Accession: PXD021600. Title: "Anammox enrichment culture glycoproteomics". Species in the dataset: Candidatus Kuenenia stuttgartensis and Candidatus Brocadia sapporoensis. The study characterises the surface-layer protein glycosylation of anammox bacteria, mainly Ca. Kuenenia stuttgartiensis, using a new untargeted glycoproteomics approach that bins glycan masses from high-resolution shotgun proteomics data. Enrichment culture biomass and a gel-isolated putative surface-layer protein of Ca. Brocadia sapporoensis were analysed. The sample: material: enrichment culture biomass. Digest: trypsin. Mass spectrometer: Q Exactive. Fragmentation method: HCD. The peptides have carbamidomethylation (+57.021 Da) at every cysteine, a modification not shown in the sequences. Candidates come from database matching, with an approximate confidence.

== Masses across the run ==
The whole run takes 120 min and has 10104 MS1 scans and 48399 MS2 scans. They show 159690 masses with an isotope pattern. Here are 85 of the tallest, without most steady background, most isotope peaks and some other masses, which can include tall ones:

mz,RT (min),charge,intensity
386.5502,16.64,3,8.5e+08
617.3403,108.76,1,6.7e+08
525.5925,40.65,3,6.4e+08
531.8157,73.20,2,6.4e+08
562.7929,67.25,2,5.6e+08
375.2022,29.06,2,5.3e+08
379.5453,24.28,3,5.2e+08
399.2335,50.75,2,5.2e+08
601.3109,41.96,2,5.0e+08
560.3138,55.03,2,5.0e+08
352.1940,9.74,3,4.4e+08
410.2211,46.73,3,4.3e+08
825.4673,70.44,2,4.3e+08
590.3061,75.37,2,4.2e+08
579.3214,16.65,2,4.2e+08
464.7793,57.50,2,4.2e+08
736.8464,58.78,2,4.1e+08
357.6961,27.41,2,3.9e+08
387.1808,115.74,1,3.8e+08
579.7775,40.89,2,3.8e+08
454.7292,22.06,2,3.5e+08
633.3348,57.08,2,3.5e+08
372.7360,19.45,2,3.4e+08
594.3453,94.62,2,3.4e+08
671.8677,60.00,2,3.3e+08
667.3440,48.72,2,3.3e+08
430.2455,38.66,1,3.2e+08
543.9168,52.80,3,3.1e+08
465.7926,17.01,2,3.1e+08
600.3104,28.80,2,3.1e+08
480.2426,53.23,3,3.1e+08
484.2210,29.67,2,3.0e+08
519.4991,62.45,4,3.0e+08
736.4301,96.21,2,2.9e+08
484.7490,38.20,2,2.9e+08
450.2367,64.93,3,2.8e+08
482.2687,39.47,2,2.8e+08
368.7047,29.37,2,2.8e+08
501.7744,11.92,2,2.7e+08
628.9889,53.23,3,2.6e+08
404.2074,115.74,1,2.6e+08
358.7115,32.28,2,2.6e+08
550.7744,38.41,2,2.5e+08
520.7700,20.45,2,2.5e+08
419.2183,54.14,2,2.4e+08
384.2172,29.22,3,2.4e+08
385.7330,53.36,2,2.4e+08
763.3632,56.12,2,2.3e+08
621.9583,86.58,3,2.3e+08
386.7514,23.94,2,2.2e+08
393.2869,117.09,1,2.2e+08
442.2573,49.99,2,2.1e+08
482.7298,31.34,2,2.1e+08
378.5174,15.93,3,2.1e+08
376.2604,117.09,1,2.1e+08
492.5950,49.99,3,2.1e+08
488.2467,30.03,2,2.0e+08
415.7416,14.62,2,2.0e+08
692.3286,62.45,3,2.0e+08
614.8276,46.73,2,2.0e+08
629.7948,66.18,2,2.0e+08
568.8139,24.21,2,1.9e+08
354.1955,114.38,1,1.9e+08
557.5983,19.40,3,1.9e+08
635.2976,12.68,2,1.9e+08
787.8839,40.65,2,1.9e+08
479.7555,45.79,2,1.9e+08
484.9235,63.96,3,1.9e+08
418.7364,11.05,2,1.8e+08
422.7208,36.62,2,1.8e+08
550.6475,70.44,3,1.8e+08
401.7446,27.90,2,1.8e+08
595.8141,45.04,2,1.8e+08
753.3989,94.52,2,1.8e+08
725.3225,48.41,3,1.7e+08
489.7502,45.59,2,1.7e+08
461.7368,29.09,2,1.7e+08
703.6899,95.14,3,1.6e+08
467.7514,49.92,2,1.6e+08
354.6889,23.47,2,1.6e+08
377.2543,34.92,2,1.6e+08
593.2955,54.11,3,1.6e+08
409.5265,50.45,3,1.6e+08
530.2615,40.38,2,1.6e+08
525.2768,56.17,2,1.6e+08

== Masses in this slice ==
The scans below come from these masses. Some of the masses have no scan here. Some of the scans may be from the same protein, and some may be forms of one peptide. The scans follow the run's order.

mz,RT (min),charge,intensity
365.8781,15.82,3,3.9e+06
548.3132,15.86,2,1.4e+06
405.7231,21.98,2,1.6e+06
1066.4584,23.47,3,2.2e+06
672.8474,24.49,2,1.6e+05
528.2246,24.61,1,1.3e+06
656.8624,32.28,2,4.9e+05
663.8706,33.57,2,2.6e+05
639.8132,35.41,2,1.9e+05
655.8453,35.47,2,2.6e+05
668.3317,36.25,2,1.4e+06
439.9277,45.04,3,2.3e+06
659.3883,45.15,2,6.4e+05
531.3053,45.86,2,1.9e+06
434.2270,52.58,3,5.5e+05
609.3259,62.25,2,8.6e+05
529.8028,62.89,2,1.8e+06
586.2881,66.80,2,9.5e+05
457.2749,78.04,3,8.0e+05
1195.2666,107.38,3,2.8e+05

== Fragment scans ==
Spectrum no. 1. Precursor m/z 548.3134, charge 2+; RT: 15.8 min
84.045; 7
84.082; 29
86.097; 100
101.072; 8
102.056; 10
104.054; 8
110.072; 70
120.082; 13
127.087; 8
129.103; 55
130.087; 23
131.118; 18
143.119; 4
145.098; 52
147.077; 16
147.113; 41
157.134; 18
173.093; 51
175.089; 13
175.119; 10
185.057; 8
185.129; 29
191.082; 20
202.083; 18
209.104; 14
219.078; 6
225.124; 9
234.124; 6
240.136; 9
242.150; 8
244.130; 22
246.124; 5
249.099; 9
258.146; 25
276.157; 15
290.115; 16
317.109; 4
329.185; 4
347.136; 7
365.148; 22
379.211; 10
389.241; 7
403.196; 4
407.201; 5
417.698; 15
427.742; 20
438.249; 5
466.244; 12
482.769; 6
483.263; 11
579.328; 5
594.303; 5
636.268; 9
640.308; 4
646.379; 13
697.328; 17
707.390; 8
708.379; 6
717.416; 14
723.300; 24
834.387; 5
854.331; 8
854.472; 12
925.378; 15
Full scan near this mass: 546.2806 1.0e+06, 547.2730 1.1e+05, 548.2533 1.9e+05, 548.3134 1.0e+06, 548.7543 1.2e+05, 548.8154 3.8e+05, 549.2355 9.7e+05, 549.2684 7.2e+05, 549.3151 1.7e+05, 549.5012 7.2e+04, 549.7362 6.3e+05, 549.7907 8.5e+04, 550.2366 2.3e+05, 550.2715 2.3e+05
Suggested sequence: IQHASGIIEK (very strong, 99%)
From: Hypothetical phosphotransacetylase protein (pta, Q1Q1N4, Kuenenia stuttgartiensis)
Explained peaks:
84.045; 7 = Imm-E-H2O
84.082; 29 = Imm-K-NH3
86.097; 100 = Imm-L/I
101.072; 8 = Imm-Q
102.056; 10 = Imm-E
104.054; 8 = ?
110.072; 70 = Imm-H
120.082; 13 = ?
127.087; 8 = ?
129.103; 55 = y1-H2O+
130.087; 23 = y1-NH3+
131.118; 18 = ?
143.119; 4 = ?
145.098; 52 = ?
147.077; 16 = ?
147.113; 41 = y1+
157.134; 18 = ?
173.093; 51 = ?
175.089; 13 = ?
175.119; 10 = ?
185.057; 8 = ?
185.129; 29 = ?
191.082; 20 = ?
202.083; 18 = ?
209.104; 14 = ?
219.078; 6 = ?
225.124; 9 = b2-NH3+
234.124; 6 = ?
240.136; 9 = ?
242.150; 8 = b2+
244.130; 22 = ?
246.124; 5 = ?
249.099; 9 = ?
258.146; 25 = y2-H2O+
276.157; 15 = y2+
290.115; 16 = ?
317.109; 4 = ?
329.185; 4 = int. ASGI
347.136; 7 = ?
365.148; 22 = ?
379.211; 10 = b3+
389.241; 7 = y3+
403.196; 4 = ?
407.201; 5 = ?
417.698; 15 = ?
427.742; 20 = y8++
438.249; 5 = ?
466.244; 12 = ?
482.769; 6 = y9-H2O++
483.263; 11 = y9-NH3++
579.328; 5 = ?
594.303; 5 = b6+
636.268; 9 = ?
640.308; 4 = ?
646.379; 13 = y6+
697.328; 17 = ?
707.390; 8 = b7+
708.379; 6 = ?
717.416; 14 = y7+
723.300; 24 = ?
834.387; 5 = ?
854.331; 8 = ?
854.472; 12 = y8+
925.378; 15 = ?
Probable second peptide in the scan: TAAMSGGDMEK [z=2] - 173.09 b2+, 244.13 b3+, 407.20 y3+, 636.27 y6+, 723.30 y7+, 925.38 y9+

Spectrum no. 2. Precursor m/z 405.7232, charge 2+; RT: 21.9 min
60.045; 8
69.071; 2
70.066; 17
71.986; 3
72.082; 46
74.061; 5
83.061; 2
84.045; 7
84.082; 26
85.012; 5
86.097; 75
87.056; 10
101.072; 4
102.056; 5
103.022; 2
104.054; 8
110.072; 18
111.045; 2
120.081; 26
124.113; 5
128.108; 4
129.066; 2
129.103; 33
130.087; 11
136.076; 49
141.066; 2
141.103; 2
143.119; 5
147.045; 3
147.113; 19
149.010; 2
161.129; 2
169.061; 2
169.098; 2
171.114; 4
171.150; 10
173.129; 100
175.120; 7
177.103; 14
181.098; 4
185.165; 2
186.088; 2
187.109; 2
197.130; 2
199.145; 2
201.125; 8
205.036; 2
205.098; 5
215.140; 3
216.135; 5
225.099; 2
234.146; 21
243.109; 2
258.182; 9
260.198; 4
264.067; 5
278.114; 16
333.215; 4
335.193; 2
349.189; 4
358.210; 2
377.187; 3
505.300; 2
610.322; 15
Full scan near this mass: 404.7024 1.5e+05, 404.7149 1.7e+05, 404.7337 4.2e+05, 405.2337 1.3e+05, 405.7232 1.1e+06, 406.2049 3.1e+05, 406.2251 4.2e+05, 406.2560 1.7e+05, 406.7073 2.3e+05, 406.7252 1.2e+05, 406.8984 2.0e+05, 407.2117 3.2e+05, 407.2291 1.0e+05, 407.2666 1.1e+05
Suggested sequence: SLGGYVSK (very strong, 98%)
From: Quinolinate synthase (nadA, Q1Q697, Kuenenia stuttgartiensis)
Explained peaks:
60.045; 8 = a1+
69.071; 2 = ?
70.066; 17 = ?
71.986; 3 = ?
72.082; 46 = Imm-V
74.061; 5 = ?
83.061; 2 = ?
84.045; 7 = ?
84.082; 26 = Imm-K-NH3
85.012; 5 = ?
86.097; 75 = Imm-L/I
87.056; 10 = ?
101.072; 4 = ?
102.056; 5 = ?
103.022; 2 = ?
104.054; 8 = ?
110.072; 18 = ?
111.045; 2 = ?
120.081; 26 = ?
124.113; 5 = ?
128.108; 4 = ?
129.066; 2 = ?
129.103; 33 = y1-H2O+
130.087; 11 = y1-NH3+
136.076; 49 = Imm-Y
141.066; 2 = ?
141.103; 2 = ?
143.119; 5 = int. LG-CO
147.045; 3 = ?
147.113; 19 = y1+
149.010; 2 = ?
161.129; 2 = ?
169.061; 2 = ?
169.098; 2 = int. VS-H2O
171.114; 4 = int. LG
171.150; 10 = ?
173.129; 100 = a2+
175.120; 7 = ?
177.103; 14 = ?
181.098; 4 = ?
185.165; 2 = ?
186.088; 2 = ?
187.109; 2 = int. VS
197.130; 2 = ?
199.145; 2 = ?
201.125; 8 = b2+
205.036; 2 = ?
205.098; 5 = ?
215.140; 3 = ?
216.135; 5 = y2-H2O+
225.099; 2 = ?
234.146; 21 = y2+
243.109; 2 = ?
258.182; 9 = ?
260.198; 4 = ?
264.067; 5 = ?
278.114; 16 = int. GGY
333.215; 4 = y3+
335.193; 2 = ?
349.189; 4 = ?
358.210; 2 = ?
377.187; 3 = ?
505.300; 2 = ?
610.322; 15 = y6+

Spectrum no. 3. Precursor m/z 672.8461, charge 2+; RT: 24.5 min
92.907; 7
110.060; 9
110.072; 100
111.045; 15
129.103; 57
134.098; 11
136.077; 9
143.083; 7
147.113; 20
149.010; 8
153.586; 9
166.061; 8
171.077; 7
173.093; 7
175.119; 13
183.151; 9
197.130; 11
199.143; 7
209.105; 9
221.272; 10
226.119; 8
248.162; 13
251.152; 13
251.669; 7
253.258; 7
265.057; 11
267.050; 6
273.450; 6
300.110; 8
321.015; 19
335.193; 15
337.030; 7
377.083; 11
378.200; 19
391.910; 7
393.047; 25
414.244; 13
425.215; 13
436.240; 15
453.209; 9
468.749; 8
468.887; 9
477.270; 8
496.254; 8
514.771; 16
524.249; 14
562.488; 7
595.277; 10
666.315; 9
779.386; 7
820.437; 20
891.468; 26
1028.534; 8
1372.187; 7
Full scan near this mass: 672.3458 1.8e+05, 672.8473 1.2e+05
Suggested sequence: SDIHAAALETSTK isolated at M+1 (very strong, 99%)
From: Hypothetical phosphotransacetylase protein (pta, Q1Q1N4, Kuenenia stuttgartiensis)
Explained peaks:
92.907; 7 = ?
110.060; 9 = ?
110.072; 100 = Imm-H
111.045; 15 = ?
129.103; 57 = y1-H2O+
134.098; 11 = ?
136.077; 9 = ?
143.083; 7 = ?
147.113; 20 = y1+
149.010; 8 = ?
153.586; 9 = ?
166.061; 8 = ?
171.077; 7 = ?
173.093; 7 = ?
175.119; 13 = ?
183.151; 9 = ?
197.130; 11 = ?
199.143; 7 = ?
209.105; 9 = ?
221.272; 10 = ?
226.119; 8 = ?
248.162; 13 = y2+
251.152; 13 = ?
251.669; 7 = ?
253.258; 7 = ?
265.057; 11 = ?
267.050; 6 = ?
273.450; 6 = ?
300.110; 8 = ?
321.015; 19 = ?
335.193; 15 = y3+
337.030; 7 = ?
377.083; 11 = ?
378.200; 19 = ?
391.910; 7 = ?
393.047; 25 = ?
414.244; 13 = ?
425.215; 13 = a4+
436.240; 15 = y4+
453.209; 9 = b4+
468.749; 8 = ?
468.887; 9 = ?
477.270; 8 = ?
496.254; 8 = b10-H2O++
514.771; 16 = y10++
524.249; 14 = b5+
562.488; 7 = ?
595.277; 10 = b6+
666.315; 9 = b7+
779.386; 7 = ?
820.437; 20 = y8+
891.468; 26 = y9+
1028.534; 8 = y10+
1372.187; 7 = ?

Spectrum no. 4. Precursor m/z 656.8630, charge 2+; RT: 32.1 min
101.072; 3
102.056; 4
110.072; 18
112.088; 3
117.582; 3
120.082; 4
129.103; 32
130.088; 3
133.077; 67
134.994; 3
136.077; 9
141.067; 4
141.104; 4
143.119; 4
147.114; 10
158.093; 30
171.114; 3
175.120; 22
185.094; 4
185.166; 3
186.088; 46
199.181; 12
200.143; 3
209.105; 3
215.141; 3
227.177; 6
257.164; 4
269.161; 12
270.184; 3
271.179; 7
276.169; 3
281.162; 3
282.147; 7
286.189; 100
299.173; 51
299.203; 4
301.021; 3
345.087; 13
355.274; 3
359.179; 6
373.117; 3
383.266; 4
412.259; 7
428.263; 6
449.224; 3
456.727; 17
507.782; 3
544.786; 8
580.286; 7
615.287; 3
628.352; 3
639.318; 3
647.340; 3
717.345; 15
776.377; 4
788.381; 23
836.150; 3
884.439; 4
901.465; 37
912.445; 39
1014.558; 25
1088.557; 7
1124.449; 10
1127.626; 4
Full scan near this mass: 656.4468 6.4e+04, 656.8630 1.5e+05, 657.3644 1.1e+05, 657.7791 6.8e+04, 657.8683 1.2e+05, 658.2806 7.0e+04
Suggested sequence: NAIILAHNYQR (very strong, 99%)
From: Quinolinate synthase (nadA, Q1Q697, Kuenenia stuttgartiensis)
Explained peaks:
101.072; 3 = Imm-Q
102.056; 4 = ?
110.072; 18 = Imm-H
112.088; 3 = Imm-R-NH3
117.582; 3 = ?
120.082; 4 = ?
129.103; 32 = ?
130.088; 3 = ?
133.077; 67 = ?
134.994; 3 = ?
136.077; 9 = Imm-Y
141.067; 4 = ?
141.104; 4 = ?
143.119; 4 = ?
147.114; 10 = ?
158.093; 30 = a2+
171.114; 3 = ?
175.120; 22 = y1+
185.094; 4 = ?
185.166; 3 = ?
186.088; 46 = b2+
199.181; 12 = int. II-CO
200.143; 3 = ?
209.105; 3 = int. AH
215.141; 3 = ?
227.177; 6 = int. II
257.164; 4 = ?
269.161; 12 = ?
270.184; 3 = ?
271.179; 7 = a3+
276.169; 3 = ?
281.162; 3 = b3-H2O+
282.147; 7 = b3-NH3+
286.189; 100 = ?
299.173; 51 = b3+
299.203; 4 = ?
301.021; 3 = ?
345.087; 13 = ?
355.274; 3 = ?
359.179; 6 = y5++
373.117; 3 = ?
383.266; 4 = ?
412.259; 7 = b4+
428.263; 6 = ?
449.224; 3 = ?
456.727; 17 = ?
507.782; 3 = y8++
544.786; 8 = ?
580.286; 7 = y4+
615.287; 3 = ?
628.352; 3 = ?
639.318; 3 = ?
647.340; 3 = ?
717.345; 15 = y5+
776.377; 4 = ?
788.381; 23 = y6+
836.150; 3 = ?
884.439; 4 = y7-NH3+
901.465; 37 = y7+
912.445; 39 = ?
1014.558; 25 = y8+
1088.557; 7 = ?
1124.449; 10 = ?
1127.626; 4 = y9+

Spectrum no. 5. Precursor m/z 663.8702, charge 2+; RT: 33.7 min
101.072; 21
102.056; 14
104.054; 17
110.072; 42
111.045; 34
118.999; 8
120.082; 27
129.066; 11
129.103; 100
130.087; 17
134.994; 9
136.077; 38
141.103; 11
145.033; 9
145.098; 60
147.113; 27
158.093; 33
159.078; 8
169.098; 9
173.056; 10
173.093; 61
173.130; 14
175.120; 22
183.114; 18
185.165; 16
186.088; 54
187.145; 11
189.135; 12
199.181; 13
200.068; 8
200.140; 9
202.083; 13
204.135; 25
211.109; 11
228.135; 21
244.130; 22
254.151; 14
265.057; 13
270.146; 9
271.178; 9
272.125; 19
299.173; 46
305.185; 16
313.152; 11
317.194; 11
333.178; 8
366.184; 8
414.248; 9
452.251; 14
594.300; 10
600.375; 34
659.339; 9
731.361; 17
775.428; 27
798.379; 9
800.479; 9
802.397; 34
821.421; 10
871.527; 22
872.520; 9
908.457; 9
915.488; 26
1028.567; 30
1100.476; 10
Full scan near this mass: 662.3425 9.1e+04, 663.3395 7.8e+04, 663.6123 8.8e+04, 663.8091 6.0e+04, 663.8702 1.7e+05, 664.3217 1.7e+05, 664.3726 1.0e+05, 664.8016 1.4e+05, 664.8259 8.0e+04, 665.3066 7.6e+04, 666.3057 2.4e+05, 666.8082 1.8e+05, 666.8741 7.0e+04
Against scan 4, this peptide measures about 14.01 Da heavier. Recurring here: scan 4's b2+ and b3+. Moved by the same mass, divided by the ion's charge: that scan's y1+ to 189.14, y4+ to 594.30, y5+ to 731.36, y5++ to 366.18, y6+ to 802.40.
Suggested sequence: NAIILAHNYQR[Methyl] (strong, 85%)
From: Quinolinate synthase (nadA, Q1Q697, Kuenenia stuttgartiensis)
Explained peaks:
101.072; 21 = Imm-Q
102.056; 14 = ?
104.054; 17 = ?
110.072; 42 = Imm-H
111.045; 34 = ?
118.999; 8 = ?
120.082; 27 = ?
129.066; 11 = ?
129.103; 100 = ?
130.087; 17 = ?
134.994; 9 = ?
136.077; 38 = Imm-Y
141.103; 11 = ?
145.033; 9 = ?
145.098; 60 = ?
147.113; 27 = ?
158.093; 33 = a2+
159.078; 8 = ?
169.098; 9 = ?
173.056; 10 = ?
173.093; 61 = ?
173.130; 14 = ?
175.120; 22 = ?
183.114; 18 = ?
185.165; 16 = ?
186.088; 54 = b2+
187.145; 11 = ?
189.135; 12 = y1+
199.181; 13 = ?
200.068; 8 = ?
200.140; 9 = ?
202.083; 13 = ?
204.135; 25 = ?
211.109; 11 = ?
228.135; 21 = ?
244.130; 22 = ?
254.151; 14 = ?
265.057; 13 = ?
270.146; 9 = ?
271.178; 9 = a3+
272.125; 19 = ?
299.173; 46 = b3+
305.185; 16 = ?
313.152; 11 = ?
317.194; 11 = y2+
333.178; 8 = ?
366.184; 8 = y5++
414.248; 9 = ?
452.251; 14 = ?
594.300; 10 = y4+
600.375; 34 = ?
659.339; 9 = ?
731.361; 17 = y5+
775.428; 27 = ?
798.379; 9 = ?
800.479; 9 = ?
802.397; 34 = y6+
821.421; 10 = ?
871.527; 22 = ?
872.520; 9 = ?
908.457; 9 = ?
915.488; 26 = y7+
1028.567; 30 = y8+
1100.476; 10 = ?

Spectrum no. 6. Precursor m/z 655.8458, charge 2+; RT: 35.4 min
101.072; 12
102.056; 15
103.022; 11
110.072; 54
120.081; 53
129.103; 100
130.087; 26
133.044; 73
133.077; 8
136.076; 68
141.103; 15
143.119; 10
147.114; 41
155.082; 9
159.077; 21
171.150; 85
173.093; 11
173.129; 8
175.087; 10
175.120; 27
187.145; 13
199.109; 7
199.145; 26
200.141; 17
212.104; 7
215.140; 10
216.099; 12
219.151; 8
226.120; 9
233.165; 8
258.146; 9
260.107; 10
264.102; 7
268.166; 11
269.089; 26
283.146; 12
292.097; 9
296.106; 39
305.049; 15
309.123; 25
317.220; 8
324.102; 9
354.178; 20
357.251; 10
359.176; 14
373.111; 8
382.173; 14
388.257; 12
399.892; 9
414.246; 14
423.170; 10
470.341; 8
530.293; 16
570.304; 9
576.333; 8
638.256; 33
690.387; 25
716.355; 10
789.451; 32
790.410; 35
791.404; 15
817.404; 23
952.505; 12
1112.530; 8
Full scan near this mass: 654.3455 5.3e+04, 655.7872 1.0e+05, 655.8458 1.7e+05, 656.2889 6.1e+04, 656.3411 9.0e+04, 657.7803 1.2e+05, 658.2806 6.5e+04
Suggested sequence: VVCYVNSTAAVK (very strong, 99%)
From: Quinolinate synthase (nadA, Q1Q697, Kuenenia stuttgartiensis)
Explained peaks:
101.072; 12 = ?
102.056; 15 = ?
103.022; 11 = ?
110.072; 54 = ?
120.081; 53 = ?
129.103; 100 = y1-H2O+
130.087; 26 = y1-NH3+
133.044; 73 = Imm-C(cam)
133.077; 8 = ?
136.076; 68 = Imm-Y
141.103; 15 = ?
143.119; 10 = ?
147.114; 41 = y1+
155.082; 9 = ?
159.077; 21 = ?
171.150; 85 = a2+
173.093; 11 = ?
173.129; 8 = ?
175.087; 10 = ?
175.120; 27 = ?
187.145; 13 = ?
199.109; 7 = ?
199.145; 26 = b2+
200.141; 17 = ?
212.104; 7 = ?
215.140; 10 = ?
216.099; 12 = ?
219.151; 8 = ?
226.120; 9 = ?
233.165; 8 = ?
258.146; 9 = ?
260.107; 10 = ?
264.102; 7 = ?
268.166; 11 = ?
269.089; 26 = ?
283.146; 12 = ?
292.097; 9 = ?
296.106; 39 = ?
305.049; 15 = ?
309.123; 25 = ?
317.220; 8 = y3+
324.102; 9 = ?
354.178; 20 = ?
357.251; 10 = ?
359.176; 14 = b3+
373.111; 8 = ?
382.173; 14 = ?
388.257; 12 = y4+
399.892; 9 = ?
414.246; 14 = ?
423.170; 10 = int. VCY
470.341; 8 = ?
530.293; 16 = ?
570.304; 9 = ?
576.333; 8 = y6+
638.256; 33 = ?
690.387; 25 = y7+
716.355; 10 = ?
789.451; 32 = y8+
790.410; 35 = ?
791.404; 15 = ?
817.404; 23 = ?
952.505; 12 = y9+
1112.530; 8 = ?

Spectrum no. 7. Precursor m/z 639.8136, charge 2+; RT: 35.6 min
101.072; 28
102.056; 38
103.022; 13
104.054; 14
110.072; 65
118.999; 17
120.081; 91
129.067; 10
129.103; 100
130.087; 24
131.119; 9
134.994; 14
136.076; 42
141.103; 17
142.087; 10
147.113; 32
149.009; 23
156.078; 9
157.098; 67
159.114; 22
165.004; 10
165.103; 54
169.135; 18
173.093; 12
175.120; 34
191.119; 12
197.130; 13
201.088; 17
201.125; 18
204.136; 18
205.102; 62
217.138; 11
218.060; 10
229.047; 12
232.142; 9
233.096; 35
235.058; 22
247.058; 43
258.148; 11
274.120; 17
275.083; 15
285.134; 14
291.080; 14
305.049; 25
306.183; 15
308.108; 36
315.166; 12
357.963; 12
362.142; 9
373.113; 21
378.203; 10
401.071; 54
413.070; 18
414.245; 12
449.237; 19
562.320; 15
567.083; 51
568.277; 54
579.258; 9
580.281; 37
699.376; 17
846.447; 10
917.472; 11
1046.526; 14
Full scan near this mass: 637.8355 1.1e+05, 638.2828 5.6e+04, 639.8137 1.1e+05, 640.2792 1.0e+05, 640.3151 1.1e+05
Suggested sequence: TMEAFHIASSGK (very strong, 99%)
From: Hypothetical phosphotransacetylase protein (pta, Q1Q1N4, Kuenenia stuttgartiensis)
Explained peaks:
101.072; 28 = ?
102.056; 38 = Imm-E
103.022; 13 = ?
104.054; 14 = Imm-M
110.072; 65 = Imm-H
118.999; 17 = ?
120.081; 91 = Imm-F
129.067; 10 = ?
129.103; 100 = y1-H2O+
130.087; 24 = y1-NH3+
131.119; 9 = ?
134.994; 14 = ?
136.076; 42 = ?
141.103; 17 = ?
142.087; 10 = ?
147.113; 32 = y1+
149.009; 23 = ?
156.078; 9 = ?
157.098; 67 = ?
159.114; 22 = ?
165.004; 10 = ?
165.103; 54 = ?
169.135; 18 = ?
173.093; 12 = ?
175.120; 34 = ?
191.119; 12 = ?
197.130; 13 = ?
201.088; 17 = ?
201.125; 18 = ?
204.136; 18 = y2+
205.102; 62 = a2+
217.138; 11 = ?
218.060; 10 = ?
229.047; 12 = ?
232.142; 9 = ?
233.096; 35 = b2+
235.058; 22 = ?
247.058; 43 = ?
258.148; 11 = ?
274.120; 17 = ?
275.083; 15 = ?
285.134; 14 = ?
291.080; 14 = ?
305.049; 25 = ?
306.183; 15 = ?
308.108; 36 = ?
315.166; 12 = ?
357.963; 12 = ?
362.142; 9 = b3+
373.113; 21 = ?
378.203; 10 = y4+
401.071; 54 = ?
413.070; 18 = ?
414.245; 12 = ?
449.237; 19 = y5+
562.320; 15 = y6+
567.083; 51 = ?
568.277; 54 = ?
579.258; 9 = ?
580.281; 37 = y11-H2O++
699.376; 17 = y7+
846.447; 10 = y8+
917.472; 11 = y9+
1046.526; 14 = y10+

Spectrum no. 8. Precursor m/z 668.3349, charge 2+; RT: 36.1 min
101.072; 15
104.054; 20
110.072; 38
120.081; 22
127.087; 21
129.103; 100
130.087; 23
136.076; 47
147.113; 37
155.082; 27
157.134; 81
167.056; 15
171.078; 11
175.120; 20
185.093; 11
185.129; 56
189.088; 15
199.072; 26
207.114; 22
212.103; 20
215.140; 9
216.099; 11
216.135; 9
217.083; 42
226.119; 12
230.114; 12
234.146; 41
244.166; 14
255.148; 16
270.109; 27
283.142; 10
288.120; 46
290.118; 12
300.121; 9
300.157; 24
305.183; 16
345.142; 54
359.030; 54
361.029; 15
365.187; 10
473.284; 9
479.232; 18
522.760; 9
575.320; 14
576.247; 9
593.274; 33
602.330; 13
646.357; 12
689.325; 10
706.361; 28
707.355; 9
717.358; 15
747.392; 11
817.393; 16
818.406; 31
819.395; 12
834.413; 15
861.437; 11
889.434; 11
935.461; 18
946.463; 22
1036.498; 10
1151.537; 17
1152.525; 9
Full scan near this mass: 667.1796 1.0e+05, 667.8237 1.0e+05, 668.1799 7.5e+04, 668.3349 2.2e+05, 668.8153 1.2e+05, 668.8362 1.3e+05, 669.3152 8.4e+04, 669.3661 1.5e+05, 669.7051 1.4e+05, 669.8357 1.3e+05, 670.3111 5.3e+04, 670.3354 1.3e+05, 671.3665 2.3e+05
Suggested sequence: LADTTQLNNMSK (very strong, 99%)
From: Hypothetical phosphotransacetylase protein (pta, Q1Q1N4, Kuenenia stuttgartiensis)
Explained peaks:
101.072; 15 = Imm-Q
104.054; 20 = Imm-M
110.072; 38 = ?
120.081; 22 = ?
127.087; 21 = ?
129.103; 100 = y1-H2O+
130.087; 23 = y1-NH3+
136.076; 47 = ?
147.113; 37 = y1+
155.082; 27 = ?
157.134; 81 = a2+
167.056; 15 = ?
171.078; 11 = ?
175.120; 20 = ?
185.093; 11 = ?
185.129; 56 = b2+
189.088; 15 = ?
199.072; 26 = ?
207.114; 22 = ?
212.103; 20 = ?
215.140; 9 = ?
216.099; 11 = ?
216.135; 9 = y2-H2O+
217.083; 42 = ?
226.119; 12 = ?
230.114; 12 = ?
234.146; 41 = y2+
244.166; 14 = ?
255.148; 16 = ?
270.109; 27 = int. ADT-H2O
283.142; 10 = ?
288.120; 46 = int. ADT
290.118; 12 = ?
300.121; 9 = ?
300.157; 24 = b3+
305.183; 16 = ?
345.142; 54 = ?
359.030; 54 = ?
361.029; 15 = ?
365.187; 10 = y3+
473.284; 9 = ?
479.232; 18 = y4+
522.760; 9 = ?
575.320; 14 = ?
576.247; 9 = y5-NH3+
593.274; 33 = y5+
602.330; 13 = ?
646.357; 12 = ?
689.325; 10 = y6-NH3+
706.361; 28 = y6+
707.355; 9 = ?
717.358; 15 = ?
747.392; 11 = ?
817.393; 16 = y7-NH3+
818.406; 31 = ?
819.395; 12 = ?
834.413; 15 = y7+
861.437; 11 = ?
889.434; 11 = ?
935.461; 18 = y8+
946.463; 22 = ?
1036.498; 10 = ?
1151.537; 17 = y10+
1152.525; 9 = ?
Probable second peptide in the scan: YAGPGATDEANIR [z=2] - 175.12 y1+, 473.28 y4+, 602.33 y5+, 717.36 y6+, 818.41 y7+, 946.46 y9+

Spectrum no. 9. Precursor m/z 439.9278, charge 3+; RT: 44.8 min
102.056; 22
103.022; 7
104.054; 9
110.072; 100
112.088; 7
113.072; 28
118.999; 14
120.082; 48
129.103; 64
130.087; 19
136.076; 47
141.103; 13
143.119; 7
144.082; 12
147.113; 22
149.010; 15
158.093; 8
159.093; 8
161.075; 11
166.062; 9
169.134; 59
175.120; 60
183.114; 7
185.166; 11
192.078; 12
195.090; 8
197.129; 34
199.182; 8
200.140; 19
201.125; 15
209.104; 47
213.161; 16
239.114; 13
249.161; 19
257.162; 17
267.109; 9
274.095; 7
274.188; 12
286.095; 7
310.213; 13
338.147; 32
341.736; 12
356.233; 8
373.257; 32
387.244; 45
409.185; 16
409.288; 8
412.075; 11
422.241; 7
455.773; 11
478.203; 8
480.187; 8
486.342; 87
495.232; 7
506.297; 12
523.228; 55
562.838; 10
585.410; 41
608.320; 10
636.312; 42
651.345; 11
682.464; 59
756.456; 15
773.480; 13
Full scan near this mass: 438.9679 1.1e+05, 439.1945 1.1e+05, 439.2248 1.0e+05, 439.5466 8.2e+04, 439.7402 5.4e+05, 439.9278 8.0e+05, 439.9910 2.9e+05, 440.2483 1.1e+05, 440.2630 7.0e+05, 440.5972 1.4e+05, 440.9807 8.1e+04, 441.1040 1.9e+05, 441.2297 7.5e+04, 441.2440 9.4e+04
Suggested sequence: AHEANIPVIVVR (very strong, 99%)
From: Hypothetical phosphotransacetylase protein (pta, Q1Q1N4, Kuenenia stuttgartiensis)
Explained peaks:
102.056; 22 = Imm-E
103.022; 7 = ?
104.054; 9 = ?
110.072; 100 = Imm-H
112.088; 7 = Imm-R-NH3
113.072; 28 = ?
118.999; 14 = ?
120.082; 48 = ?
129.103; 64 = ?
130.087; 19 = ?
136.076; 47 = ?
141.103; 13 = ?
143.119; 7 = ?
144.082; 12 = ?
147.113; 22 = ?
149.010; 15 = ?
158.093; 8 = y1-NH3+
159.093; 8 = ?
161.075; 11 = ?
166.062; 9 = ?
169.134; 59 = int. PV-CO
175.120; 60 = y1+
183.114; 7 = ?
185.166; 11 = int. VI-CO
192.078; 12 = ?
195.090; 8 = ?
197.129; 34 = int. PV
199.182; 8 = ?
200.140; 19 = ?
201.125; 15 = ?
209.104; 47 = b2+
213.161; 16 = int. VI
239.114; 13 = int. HE-CO
249.161; 19 = ?
257.162; 17 = y2-NH3+
267.109; 9 = int. HE
274.095; 7 = ?
274.188; 12 = y2+
286.095; 7 = ?
310.213; 13 = int. IPV
338.147; 32 = b3+
341.736; 12 = y6++
356.233; 8 = y3-NH3+
373.257; 32 = y3+
387.244; 45 = ?
409.185; 16 = b4+
409.288; 8 = ?
412.075; 11 = ?
422.241; 7 = ?
455.773; 11 = ?
478.203; 8 = ?
480.187; 8 = ?
486.342; 87 = y4+
495.232; 7 = a5+
506.297; 12 = ?
523.228; 55 = b5+
562.838; 10 = ?
585.410; 41 = y5+
608.320; 10 = a6+
636.312; 42 = b6+
651.345; 11 = ?
682.464; 59 = y6+
756.456; 15 = ?
773.480; 13 = ?

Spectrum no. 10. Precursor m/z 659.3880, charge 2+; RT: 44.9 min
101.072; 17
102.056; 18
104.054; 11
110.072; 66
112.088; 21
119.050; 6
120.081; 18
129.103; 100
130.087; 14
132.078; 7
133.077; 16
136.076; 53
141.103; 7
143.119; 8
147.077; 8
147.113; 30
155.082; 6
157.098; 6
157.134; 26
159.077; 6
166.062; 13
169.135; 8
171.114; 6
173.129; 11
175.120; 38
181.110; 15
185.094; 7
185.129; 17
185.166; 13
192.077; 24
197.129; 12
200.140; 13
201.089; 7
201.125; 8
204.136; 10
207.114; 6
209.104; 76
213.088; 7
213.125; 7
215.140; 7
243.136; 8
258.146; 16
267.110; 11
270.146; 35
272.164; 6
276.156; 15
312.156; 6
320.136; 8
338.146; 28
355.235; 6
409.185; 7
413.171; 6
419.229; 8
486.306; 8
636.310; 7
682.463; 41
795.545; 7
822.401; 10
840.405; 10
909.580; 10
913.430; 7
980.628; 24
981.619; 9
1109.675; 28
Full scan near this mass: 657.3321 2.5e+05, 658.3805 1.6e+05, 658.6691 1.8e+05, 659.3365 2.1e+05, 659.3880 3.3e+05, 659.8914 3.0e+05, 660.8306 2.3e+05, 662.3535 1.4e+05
The same neutral mass as scan 9, at another charge and at about the same time. Shared peaks include scan 9's b2+, b3+, b4+, b6+, y1+ and y6+.
Suggested sequence: AHEANIPVIVVR (very strong, 99%)
From: Hypothetical phosphotransacetylase protein (pta, Q1Q1N4, Kuenenia stuttgartiensis)
Explained peaks:
101.072; 17 = ?
102.056; 18 = Imm-E
104.054; 11 = ?
110.072; 66 = Imm-H
112.088; 21 = Imm-R-NH3
119.050; 6 = ?
120.081; 18 = ?
129.103; 100 = ?
130.087; 14 = ?
132.078; 7 = ?
133.077; 16 = ?
136.076; 53 = ?
141.103; 7 = ?
143.119; 8 = ?
147.077; 8 = ?
147.113; 30 = ?
155.082; 6 = ?
157.098; 6 = ?
157.134; 26 = ?
159.077; 6 = ?
166.062; 13 = ?
169.135; 8 = ?
171.114; 6 = ?
173.129; 11 = ?
175.120; 38 = y1+
181.110; 15 = a2+
185.094; 7 = ?
185.129; 17 = ?
185.166; 13 = ?
192.077; 24 = ?
197.129; 12 = ?
200.140; 13 = ?
201.089; 7 = ?
201.125; 8 = ?
204.136; 10 = ?
207.114; 6 = ?
209.104; 76 = b2+
213.088; 7 = ?
213.125; 7 = ?
215.140; 7 = ?
243.136; 8 = ?
258.146; 16 = ?
267.110; 11 = ?
270.146; 35 = ?
272.164; 6 = ?
276.156; 15 = ?
312.156; 6 = ?
320.136; 8 = b3-H2O+
338.146; 28 = b3+
355.235; 6 = ?
409.185; 7 = b4+
413.171; 6 = ?
419.229; 8 = ?
486.306; 8 = ?
636.310; 7 = b6+
682.463; 41 = y6+
795.545; 7 = y7+
822.401; 10 = ?
840.405; 10 = ?
909.580; 10 = y8+
913.430; 7 = ?
980.628; 24 = y9+
981.619; 9 = ?
1109.675; 28 = y10+

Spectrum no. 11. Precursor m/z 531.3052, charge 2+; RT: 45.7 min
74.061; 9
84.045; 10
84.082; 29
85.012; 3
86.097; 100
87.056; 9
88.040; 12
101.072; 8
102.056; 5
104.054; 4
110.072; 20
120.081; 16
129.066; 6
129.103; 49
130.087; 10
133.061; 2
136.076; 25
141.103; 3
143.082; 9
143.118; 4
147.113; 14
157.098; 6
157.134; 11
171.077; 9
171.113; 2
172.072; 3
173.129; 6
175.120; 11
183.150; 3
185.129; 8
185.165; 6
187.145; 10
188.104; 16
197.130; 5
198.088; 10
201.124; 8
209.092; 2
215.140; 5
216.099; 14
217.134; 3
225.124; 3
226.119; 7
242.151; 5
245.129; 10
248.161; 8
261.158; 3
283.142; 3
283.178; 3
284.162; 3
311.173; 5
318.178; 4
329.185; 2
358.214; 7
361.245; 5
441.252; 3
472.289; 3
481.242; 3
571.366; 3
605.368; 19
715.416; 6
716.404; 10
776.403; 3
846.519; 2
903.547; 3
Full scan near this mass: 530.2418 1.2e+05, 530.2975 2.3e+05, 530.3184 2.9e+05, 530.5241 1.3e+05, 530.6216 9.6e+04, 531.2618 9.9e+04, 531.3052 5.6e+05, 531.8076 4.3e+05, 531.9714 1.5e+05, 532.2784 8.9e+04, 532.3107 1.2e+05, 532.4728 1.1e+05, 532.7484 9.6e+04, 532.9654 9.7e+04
Suggested sequence: NTIQPFLTK (very strong, 99%)
From: Hypothetical phosphotransacetylase protein (pta, Q1Q1N4, Kuenenia stuttgartiensis)
Explained peaks:
74.061; 9 = Imm-T
84.045; 10 = Imm-Q-NH3
84.082; 29 = Imm-K-NH3
85.012; 3 = ?
86.097; 100 = Imm-L/I
87.056; 9 = a1+
88.040; 12 = ?
101.072; 8 = Imm-Q
102.056; 5 = ?
104.054; 4 = ?
110.072; 20 = ?
120.081; 16 = Imm-F
129.066; 6 = ?
129.103; 49 = y1-H2O+
130.087; 10 = y1-NH3+
133.061; 2 = ?
136.076; 25 = ?
141.103; 3 = ?
143.082; 9 = ?
143.118; 4 = ?
147.113; 14 = y1+
157.098; 6 = ?
157.134; 11 = ?
171.077; 9 = ?
171.113; 2 = ?
172.072; 3 = ?
173.129; 6 = ?
175.120; 11 = ?
183.150; 3 = ?
185.129; 8 = ?
185.165; 6 = ?
187.145; 10 = int. TI-CO
188.104; 16 = a2+
197.130; 5 = int. TI-H2O
198.088; 10 = b2-H2O+
201.124; 8 = ?
209.092; 2 = ?
215.140; 5 = int. TI
216.099; 14 = b2+
217.134; 3 = int. PF-CO
225.124; 3 = ?
226.119; 7 = int. QP
242.151; 5 = int. IQ
245.129; 10 = int. PF
248.161; 8 = y2+
261.158; 3 = ?
283.142; 3 = ?
283.178; 3 = ?
284.162; 3 = ?
311.173; 5 = b3-H2O+
318.178; 4 = ?
329.185; 2 = b3+
358.214; 7 = y6-H2O++
361.245; 5 = y3+
441.252; 3 = ?
472.289; 3 = ?
481.242; 3 = ?
571.366; 3 = ?
605.368; 19 = y5+
715.416; 6 = y6-H2O+
716.404; 10 = y6-NH3+
776.403; 3 = ?
846.519; 2 = y7+
903.547; 3 = ?

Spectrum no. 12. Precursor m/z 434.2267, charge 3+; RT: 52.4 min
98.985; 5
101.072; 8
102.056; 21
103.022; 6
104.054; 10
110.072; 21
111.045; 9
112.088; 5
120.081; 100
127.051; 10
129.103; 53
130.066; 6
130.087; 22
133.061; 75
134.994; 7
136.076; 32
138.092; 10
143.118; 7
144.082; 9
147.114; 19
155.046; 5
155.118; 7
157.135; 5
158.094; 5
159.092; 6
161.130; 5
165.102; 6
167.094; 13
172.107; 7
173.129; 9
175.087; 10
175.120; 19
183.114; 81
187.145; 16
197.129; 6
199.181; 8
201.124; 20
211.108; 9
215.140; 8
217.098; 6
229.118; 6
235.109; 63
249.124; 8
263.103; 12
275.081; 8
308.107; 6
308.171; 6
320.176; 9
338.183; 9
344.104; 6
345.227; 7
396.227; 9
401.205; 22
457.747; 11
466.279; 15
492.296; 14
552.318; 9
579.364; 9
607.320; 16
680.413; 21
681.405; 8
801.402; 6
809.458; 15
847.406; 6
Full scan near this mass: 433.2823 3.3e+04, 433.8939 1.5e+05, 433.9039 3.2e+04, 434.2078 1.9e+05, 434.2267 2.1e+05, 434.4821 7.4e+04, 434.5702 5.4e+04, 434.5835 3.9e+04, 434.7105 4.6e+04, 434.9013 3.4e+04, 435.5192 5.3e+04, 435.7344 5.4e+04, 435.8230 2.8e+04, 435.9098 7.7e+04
Suggested sequence: EVDFETIYRK isolated at M+1 (very strong, 99%)
From: Hypothetical phosphotransacetylase protein (pta, Q1Q1N4, Kuenenia stuttgartiensis)
Explained peaks:
98.985; 5 = ?
101.072; 8 = ?
102.056; 21 = a1+
103.022; 6 = ?
104.054; 10 = ?
110.072; 21 = ?
111.045; 9 = ?
112.088; 5 = Imm-R-NH3
120.081; 100 = Imm-F
127.051; 10 = ?
129.103; 53 = y1-H2O+
130.066; 6 = ?
130.087; 22 = y1-NH3+
133.061; 75 = ?
134.994; 7 = ?
136.076; 32 = Imm-Y
138.092; 10 = ?
143.118; 7 = ?
144.082; 9 = ?
147.114; 19 = y1+
155.046; 5 = ?
155.118; 7 = ?
157.135; 5 = ?
158.094; 5 = ?
159.092; 6 = ?
161.130; 5 = ?
165.102; 6 = ?
167.094; 13 = ?
172.107; 7 = ?
173.129; 9 = ?
175.087; 10 = ?
175.120; 19 = ?
183.114; 81 = ?
187.145; 16 = ?
197.129; 6 = ?
199.181; 8 = ?
201.124; 20 = a2+
211.108; 9 = b2-H2O+
215.140; 8 = ?
217.098; 6 = ?
229.118; 6 = b2+
235.109; 63 = ?
249.124; 8 = ?
263.103; 12 = ?
275.081; 8 = ?
308.107; 6 = ?
308.171; 6 = ?
320.176; 9 = ?
338.183; 9 = ?
344.104; 6 = ?
345.227; 7 = ?
396.227; 9 = y6-H2O++
401.205; 22 = ?
457.747; 11 = ?
466.279; 15 = y3+
492.296; 14 = ?
552.318; 9 = ?
579.364; 9 = y4+
607.320; 16 = ?
680.413; 21 = y5+
681.405; 8 = ?
801.402; 6 = ?
809.458; 15 = y6+
847.406; 6 = ?

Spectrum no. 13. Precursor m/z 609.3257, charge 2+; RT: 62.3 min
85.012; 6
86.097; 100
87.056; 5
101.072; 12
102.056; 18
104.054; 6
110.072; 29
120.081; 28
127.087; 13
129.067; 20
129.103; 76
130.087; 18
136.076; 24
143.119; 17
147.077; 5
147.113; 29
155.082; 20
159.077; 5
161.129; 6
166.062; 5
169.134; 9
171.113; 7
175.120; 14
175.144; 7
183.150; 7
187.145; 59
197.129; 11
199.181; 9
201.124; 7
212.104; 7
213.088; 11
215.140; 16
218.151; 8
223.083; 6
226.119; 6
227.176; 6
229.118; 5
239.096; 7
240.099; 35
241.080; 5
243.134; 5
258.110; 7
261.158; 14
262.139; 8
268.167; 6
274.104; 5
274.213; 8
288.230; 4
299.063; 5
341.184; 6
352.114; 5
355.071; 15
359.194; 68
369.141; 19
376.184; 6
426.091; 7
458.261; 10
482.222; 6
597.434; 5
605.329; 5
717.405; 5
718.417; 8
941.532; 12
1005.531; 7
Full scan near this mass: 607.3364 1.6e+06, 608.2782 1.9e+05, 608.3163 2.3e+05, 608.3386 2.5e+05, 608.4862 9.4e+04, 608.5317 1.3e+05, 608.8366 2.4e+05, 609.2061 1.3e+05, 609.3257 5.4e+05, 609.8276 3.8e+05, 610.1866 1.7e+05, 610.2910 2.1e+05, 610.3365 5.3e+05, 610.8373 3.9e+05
Suggested sequence: EQEILFVPDK (very strong, 99%)
From: Quinolinate synthase (nadA, Q1Q697, Kuenenia stuttgartiensis)
Explained peaks:
85.012; 6 = ?
86.097; 100 = Imm-L/I
87.056; 5 = ?
101.072; 12 = Imm-Q
102.056; 18 = a1+
104.054; 6 = ?
110.072; 29 = ?
120.081; 28 = Imm-F
127.087; 13 = ?
129.067; 20 = ?
129.103; 76 = y1-H2O+
130.087; 18 = y1-NH3+
136.076; 24 = ?
143.119; 17 = ?
147.077; 5 = ?
147.113; 29 = y1+
155.082; 20 = ?
159.077; 5 = ?
161.129; 6 = ?
166.062; 5 = ?
169.134; 9 = ?
171.113; 7 = ?
175.120; 14 = ?
175.144; 7 = ?
183.150; 7 = ?
187.145; 59 = ?
197.129; 11 = ?
199.181; 9 = ?
201.124; 7 = ?
212.104; 7 = ?
213.088; 11 = ?
215.140; 16 = ?
218.151; 8 = ?
223.083; 6 = ?
226.119; 6 = ?
227.176; 6 = ?
229.118; 5 = ?
239.096; 7 = ?
240.099; 35 = b2-H2O+
241.080; 5 = b2-NH3+
243.134; 5 = ?
258.110; 7 = b2+
261.158; 14 = ?
262.139; 8 = y2+
268.167; 6 = ?
274.104; 5 = ?
274.213; 8 = ?
288.230; 4 = ?
299.063; 5 = ?
341.184; 6 = y3-H2O+
352.114; 5 = ?
355.071; 15 = ?
359.194; 68 = y3+
369.141; 19 = b3-H2O+
376.184; 6 = ?
426.091; 7 = ?
458.261; 10 = y4+
482.222; 6 = b4-H2O+
597.434; 5 = ?
605.329; 5 = y5+
717.405; 5 = ?
718.417; 8 = y6+
941.532; 12 = ?
1005.531; 7 = ?

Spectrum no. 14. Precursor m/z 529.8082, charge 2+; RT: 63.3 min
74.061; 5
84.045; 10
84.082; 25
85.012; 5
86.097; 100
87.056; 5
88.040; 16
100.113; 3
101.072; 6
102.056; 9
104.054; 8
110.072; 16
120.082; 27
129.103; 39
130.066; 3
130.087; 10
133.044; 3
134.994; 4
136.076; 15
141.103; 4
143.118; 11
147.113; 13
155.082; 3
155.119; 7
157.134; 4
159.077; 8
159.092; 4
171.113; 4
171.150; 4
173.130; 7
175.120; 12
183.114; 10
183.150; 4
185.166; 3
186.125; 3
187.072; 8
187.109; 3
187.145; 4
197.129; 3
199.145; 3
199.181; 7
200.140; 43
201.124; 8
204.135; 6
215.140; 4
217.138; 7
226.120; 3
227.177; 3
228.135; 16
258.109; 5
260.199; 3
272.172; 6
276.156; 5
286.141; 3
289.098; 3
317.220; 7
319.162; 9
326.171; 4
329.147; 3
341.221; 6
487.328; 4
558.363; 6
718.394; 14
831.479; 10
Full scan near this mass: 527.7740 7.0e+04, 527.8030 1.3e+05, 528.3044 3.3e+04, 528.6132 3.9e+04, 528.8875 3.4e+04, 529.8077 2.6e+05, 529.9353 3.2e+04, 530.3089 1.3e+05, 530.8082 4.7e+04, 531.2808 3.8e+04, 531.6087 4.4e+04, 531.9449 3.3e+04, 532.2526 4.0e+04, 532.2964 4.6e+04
Suggested sequence: NLICAGLGLK (very strong, 99%)
From: Hypothetical phosphotransacetylase protein (pta, Q1Q1N4, Kuenenia stuttgartiensis)
Explained peaks:
74.061; 5 = ?
84.045; 10 = ?
84.082; 25 = Imm-K-NH3
85.012; 5 = ?
86.097; 100 = Imm-L/I
87.056; 5 = a1+
88.040; 16 = ?
100.113; 3 = ?
101.072; 6 = ?
102.056; 9 = ?
104.054; 8 = ?
110.072; 16 = ?
120.082; 27 = ?
129.103; 39 = y1-H2O+
130.066; 3 = ?
130.087; 10 = y1-NH3+
133.044; 3 = Imm-C(cam)
134.994; 4 = ?
136.076; 15 = ?
141.103; 4 = ?
143.118; 11 = ?
147.113; 13 = y1+
155.082; 3 = ?
155.119; 7 = ?
157.134; 4 = ?
159.077; 8 = ?
159.092; 4 = ?
171.113; 4 = ?
171.150; 4 = ?
173.130; 7 = ?
175.120; 12 = ?
183.114; 10 = ?
183.150; 4 = ?
185.166; 3 = ?
186.125; 3 = ?
187.072; 8 = ?
187.109; 3 = ?
187.145; 4 = ?
197.129; 3 = ?
199.145; 3 = ?
199.181; 7 = ?
200.140; 43 = a2+
201.124; 8 = ?
204.135; 6 = ?
215.140; 4 = ?
217.138; 7 = ?
226.120; 3 = ?
227.177; 3 = ?
228.135; 16 = b2+
258.109; 5 = ?
260.199; 3 = y2+
272.172; 6 = ?
276.156; 5 = ?
286.141; 3 = ?
289.098; 3 = int. CAG
317.220; 7 = y3+
319.162; 9 = ?
326.171; 4 = ?
329.147; 3 = ?
341.221; 6 = b3+
487.328; 4 = y5+
558.363; 6 = y6+
718.394; 14 = y7+
831.479; 10 = y8+

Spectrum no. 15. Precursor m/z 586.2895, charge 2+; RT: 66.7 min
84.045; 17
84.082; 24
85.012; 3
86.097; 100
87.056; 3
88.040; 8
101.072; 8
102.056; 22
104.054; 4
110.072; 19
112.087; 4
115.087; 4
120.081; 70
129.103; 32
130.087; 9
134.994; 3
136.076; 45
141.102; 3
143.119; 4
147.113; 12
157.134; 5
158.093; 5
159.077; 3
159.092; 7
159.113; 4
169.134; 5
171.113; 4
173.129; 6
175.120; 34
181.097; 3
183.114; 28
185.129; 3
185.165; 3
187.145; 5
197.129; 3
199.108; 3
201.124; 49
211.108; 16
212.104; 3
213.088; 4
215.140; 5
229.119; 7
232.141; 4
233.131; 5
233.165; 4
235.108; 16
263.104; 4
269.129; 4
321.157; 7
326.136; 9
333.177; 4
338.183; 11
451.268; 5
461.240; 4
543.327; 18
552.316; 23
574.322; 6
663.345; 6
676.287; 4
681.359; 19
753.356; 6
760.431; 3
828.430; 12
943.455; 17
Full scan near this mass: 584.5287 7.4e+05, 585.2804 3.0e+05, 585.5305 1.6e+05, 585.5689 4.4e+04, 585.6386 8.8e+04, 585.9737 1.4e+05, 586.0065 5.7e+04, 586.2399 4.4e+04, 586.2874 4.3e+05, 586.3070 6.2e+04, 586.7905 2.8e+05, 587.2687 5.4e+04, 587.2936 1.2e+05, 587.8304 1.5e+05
Suggested sequence: EVDFETIYR (very strong, 99%)
From: Hypothetical phosphotransacetylase protein (pta, Q1Q1N4, Kuenenia stuttgartiensis)
Explained peaks:
84.045; 17 = Imm-E-H2O
84.082; 24 = ?
85.012; 3 = ?
86.097; 100 = Imm-L/I
87.056; 3 = ?
88.040; 8 = Imm-D
101.072; 8 = ?
102.056; 22 = a1+
104.054; 4 = ?
110.072; 19 = ?
112.087; 4 = Imm-R-NH3
115.087; 4 = ?
120.081; 70 = Imm-F
129.103; 32 = ?
130.087; 9 = ?
134.994; 3 = ?
136.076; 45 = Imm-Y
141.102; 3 = ?
143.119; 4 = ?
147.113; 12 = ?
157.134; 5 = ?
158.093; 5 = y1-NH3+
159.077; 3 = ?
159.092; 7 = ?
159.113; 4 = ?
169.134; 5 = ?
171.113; 4 = ?
173.129; 6 = ?
175.120; 34 = y1+
181.097; 3 = ?
183.114; 28 = ?
185.129; 3 = ?
185.165; 3 = ?
187.145; 5 = int. TI-CO
197.129; 3 = int. TI-H2O
199.108; 3 = ?
201.124; 49 = a2+
211.108; 16 = b2-H2O+
212.104; 3 = ?
213.088; 4 = ?
215.140; 5 = int. TI
229.119; 7 = b2+
232.141; 4 = ?
233.131; 5 = ?
233.165; 4 = ?
235.108; 16 = int. DF-CO
263.104; 4 = int. DF
269.129; 4 = ?
321.157; 7 = y2-NH3+
326.136; 9 = b3-H2O+
333.177; 4 = ?
338.183; 11 = y2+
451.268; 5 = y3+
461.240; 4 = ?
543.327; 18 = ?
552.316; 23 = y4+
574.322; 6 = ?
663.345; 6 = y5-H2O+
676.287; 4 = ?
681.359; 19 = y5+
753.356; 6 = ?
760.431; 3 = ?
828.430; 12 = y6+
943.455; 17 = y7+

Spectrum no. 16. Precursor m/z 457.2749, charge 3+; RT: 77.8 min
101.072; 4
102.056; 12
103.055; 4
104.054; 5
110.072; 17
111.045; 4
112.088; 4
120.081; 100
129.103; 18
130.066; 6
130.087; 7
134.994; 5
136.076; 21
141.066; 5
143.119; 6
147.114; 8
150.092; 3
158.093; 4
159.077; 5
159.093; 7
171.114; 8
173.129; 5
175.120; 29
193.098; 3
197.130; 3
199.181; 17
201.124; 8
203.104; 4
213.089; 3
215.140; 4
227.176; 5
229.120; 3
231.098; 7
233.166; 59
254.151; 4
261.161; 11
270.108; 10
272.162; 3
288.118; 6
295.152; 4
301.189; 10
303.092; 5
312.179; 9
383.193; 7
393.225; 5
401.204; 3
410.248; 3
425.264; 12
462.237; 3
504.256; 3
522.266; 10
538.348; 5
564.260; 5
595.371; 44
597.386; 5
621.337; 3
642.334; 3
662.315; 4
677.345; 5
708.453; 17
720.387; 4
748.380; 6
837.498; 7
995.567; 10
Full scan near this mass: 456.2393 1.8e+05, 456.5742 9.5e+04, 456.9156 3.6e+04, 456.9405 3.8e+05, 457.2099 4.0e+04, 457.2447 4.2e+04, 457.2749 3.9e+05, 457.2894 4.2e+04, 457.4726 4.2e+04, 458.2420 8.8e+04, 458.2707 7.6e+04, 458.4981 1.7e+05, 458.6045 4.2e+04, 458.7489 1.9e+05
Suggested sequence: FIIGTEIGLLHR isolated at M+1 (very strong, 99%)
From: Quinolinate synthase (nadA, Q1Q697, Kuenenia stuttgartiensis)
Explained peaks:
101.072; 4 = ?
102.056; 12 = Imm-E
103.055; 4 = ?
104.054; 5 = ?
110.072; 17 = Imm-H
111.045; 4 = ?
112.088; 4 = Imm-R-NH3
120.081; 100 = Imm-F
129.103; 18 = ?
130.066; 6 = ?
130.087; 7 = ?
134.994; 5 = ?
136.076; 21 = ?
141.066; 5 = int. GT-H2O
143.119; 6 = int. IG-CO
147.114; 8 = ?
150.092; 3 = ?
158.093; 4 = y1-NH3+
159.077; 5 = int. GT
159.093; 7 = ?
171.114; 8 = int. IG
173.129; 5 = ?
175.120; 29 = y1+
193.098; 3 = ?
197.130; 3 = ?
199.181; 17 = int. II-CO
201.124; 8 = ?
203.104; 4 = int. TE-CO
213.089; 3 = int. TE-H2O
215.140; 4 = ?
227.176; 5 = int. II
229.120; 3 = ?
231.098; 7 = int. TE
233.166; 59 = a2+
254.151; 4 = int. IGT-H2O
261.161; 11 = b2+
270.108; 10 = int. GTE-H2O
272.162; 3 = int. IGT
288.118; 6 = int. GTE
295.152; 4 = y2-NH3+
301.189; 10 = ?
303.092; 5 = ?
312.179; 9 = y2+
383.193; 7 = ?
393.225; 5 = ?
401.204; 3 = int. IGTE
410.248; 3 = y7-H2O++
425.264; 12 = y3+
462.237; 3 = ?
504.256; 3 = ?
522.266; 10 = ?
538.348; 5 = y4+
564.260; 5 = ?
595.371; 44 = y5+
597.386; 5 = ?
621.337; 3 = ?
642.334; 3 = ?
662.315; 4 = ?
677.345; 5 = ?
708.453; 17 = y6+
720.387; 4 = ?
748.380; 6 = ?
837.498; 7 = y7+
995.567; 10 = y9+

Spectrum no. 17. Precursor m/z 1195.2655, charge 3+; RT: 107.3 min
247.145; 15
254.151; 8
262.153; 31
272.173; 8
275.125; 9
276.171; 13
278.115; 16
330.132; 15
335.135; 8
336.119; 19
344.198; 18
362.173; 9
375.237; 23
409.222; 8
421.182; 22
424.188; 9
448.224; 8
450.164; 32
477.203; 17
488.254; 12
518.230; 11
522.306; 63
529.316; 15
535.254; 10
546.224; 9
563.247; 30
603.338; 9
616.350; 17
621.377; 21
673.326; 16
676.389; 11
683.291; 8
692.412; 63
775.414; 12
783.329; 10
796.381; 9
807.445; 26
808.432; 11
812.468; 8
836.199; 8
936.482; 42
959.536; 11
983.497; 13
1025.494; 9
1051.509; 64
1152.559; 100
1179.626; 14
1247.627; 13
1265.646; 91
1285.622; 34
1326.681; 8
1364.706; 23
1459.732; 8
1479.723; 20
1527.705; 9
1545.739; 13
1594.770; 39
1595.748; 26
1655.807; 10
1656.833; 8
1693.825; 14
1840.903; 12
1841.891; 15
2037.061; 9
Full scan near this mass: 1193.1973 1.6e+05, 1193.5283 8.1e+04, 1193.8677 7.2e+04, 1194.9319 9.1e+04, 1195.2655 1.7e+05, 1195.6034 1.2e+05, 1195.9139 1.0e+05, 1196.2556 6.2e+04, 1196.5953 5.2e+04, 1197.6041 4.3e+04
Suggested sequence: DGYNIGYFKPVGFSPVFVDDVLTDEDAVFLSR isolated at M+2 (very strong, 99%)
From: Hypothetical phosphotransacetylase protein (pta, Q1Q1N4, Kuenenia stuttgartiensis)
Explained peaks:
247.145; 15 = int. VF
254.151; 8 = int. PVG
262.153; 31 = y2+
272.173; 8 = ?
275.125; 9 = ?
276.171; 13 = int. FK
278.115; 16 = int. YN
330.132; 15 = int. VDD
335.135; 8 = int. GYN
336.119; 19 = b3+
344.198; 18 = int. PVF
362.173; 9 = int. FVD
375.237; 23 = y3+
409.222; 8 = ?
421.182; 22 = ?
424.188; 9 = ?
448.224; 8 = int. GYNI
450.164; 32 = b4+
477.203; 17 = int. FVDD
488.254; 12 = int. PVGFS
518.230; 11 = ?
522.306; 63 = y4+
529.316; 15 = ?
535.254; 10 = a5+
546.224; 9 = b5-NH3+
563.247; 30 = b5+
603.338; 9 = ?
616.350; 17 = ?
621.377; 21 = y5+
673.326; 16 = int. PVFVDD
676.389; 11 = ?
683.291; 8 = ?
692.412; 63 = y6+
775.414; 12 = ?
783.329; 10 = b7+
796.381; 9 = ?
807.445; 26 = y7+
808.432; 11 = ?
812.468; 8 = ?
836.199; 8 = ?
936.482; 42 = y8+
959.536; 11 = ?
983.497; 13 = ?
1025.494; 9 = ?
1051.509; 64 = y9+
1152.559; 100 = y10+
1179.626; 14 = ?
1247.627; 13 = y11-H2O+
1265.646; 91 = y11+
1285.622; 34 = ?
1326.681; 8 = y24++
1364.706; 23 = y12+
1459.732; 8 = ?
1479.723; 20 = y13+
1527.705; 9 = ?
1545.739; 13 = b14+
1594.770; 39 = y14+
1595.748; 26 = b29-NH3++
1655.807; 10 = ?
1656.833; 8 = ?
1693.825; 14 = y15+
1840.903; 12 = y16+
1841.891; 15 = y16+ 13C
2037.061; 9 = ?

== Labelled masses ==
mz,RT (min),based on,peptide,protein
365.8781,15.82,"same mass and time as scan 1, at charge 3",IQHASGIIEK,pta
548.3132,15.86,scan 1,IQHASGIIEK,pta
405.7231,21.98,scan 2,SLGGYVSK,nadA
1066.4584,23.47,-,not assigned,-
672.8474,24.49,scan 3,SDIHAAALETSTK isolated at M+1,pta
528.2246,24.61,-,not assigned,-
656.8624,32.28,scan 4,NAIILAHNYQR,nadA
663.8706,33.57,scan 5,NAIILAHNYQR[Methyl],nadA
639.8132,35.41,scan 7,TMEAFHIASSGK,pta
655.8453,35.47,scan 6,VVCYVNSTAAVK,nadA
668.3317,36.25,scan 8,LADTTQLNNMSK,pta
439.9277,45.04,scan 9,AHEANIPVIVVR,pta
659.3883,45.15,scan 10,AHEANIPVIVVR,pta
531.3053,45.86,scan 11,NTIQPFLTK,pta
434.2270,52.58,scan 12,EVDFETIYRK isolated at M+1,pta
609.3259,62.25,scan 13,EQEILFVPDK,nadA
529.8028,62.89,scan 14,NLICAGLGLK,pta
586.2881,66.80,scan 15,EVDFETIYR,pta
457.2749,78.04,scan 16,FIIGTEIGLLHR isolated at M+1,nadA
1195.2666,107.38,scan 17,DGYNIGYFKPVGFSPVFVDDVLTDEDAVFLSR isolated at M+2,pta

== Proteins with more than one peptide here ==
- Scans 1, 3, 7, 8, 9, 10, 11, 12, 14, 15 and 17: 10 peptides of Hypothetical phosphotransacetylase protein (pta, Q1Q1N4, Kuenenia stuttgartiensis). These scans cover residues 16-25, 29-60, 96-107, 184-192, 266-278, 296-307 and 320-351 of its 356 residues.
- Scans 2, 4, 5, 6, 13 and 16: 5 peptides of Quinolinate synthase (nadA, Q1Q697, Kuenenia stuttgartiensis). These scans cover residues 17-27, 108-119, 141-158 and 229-240 of its 302 residues.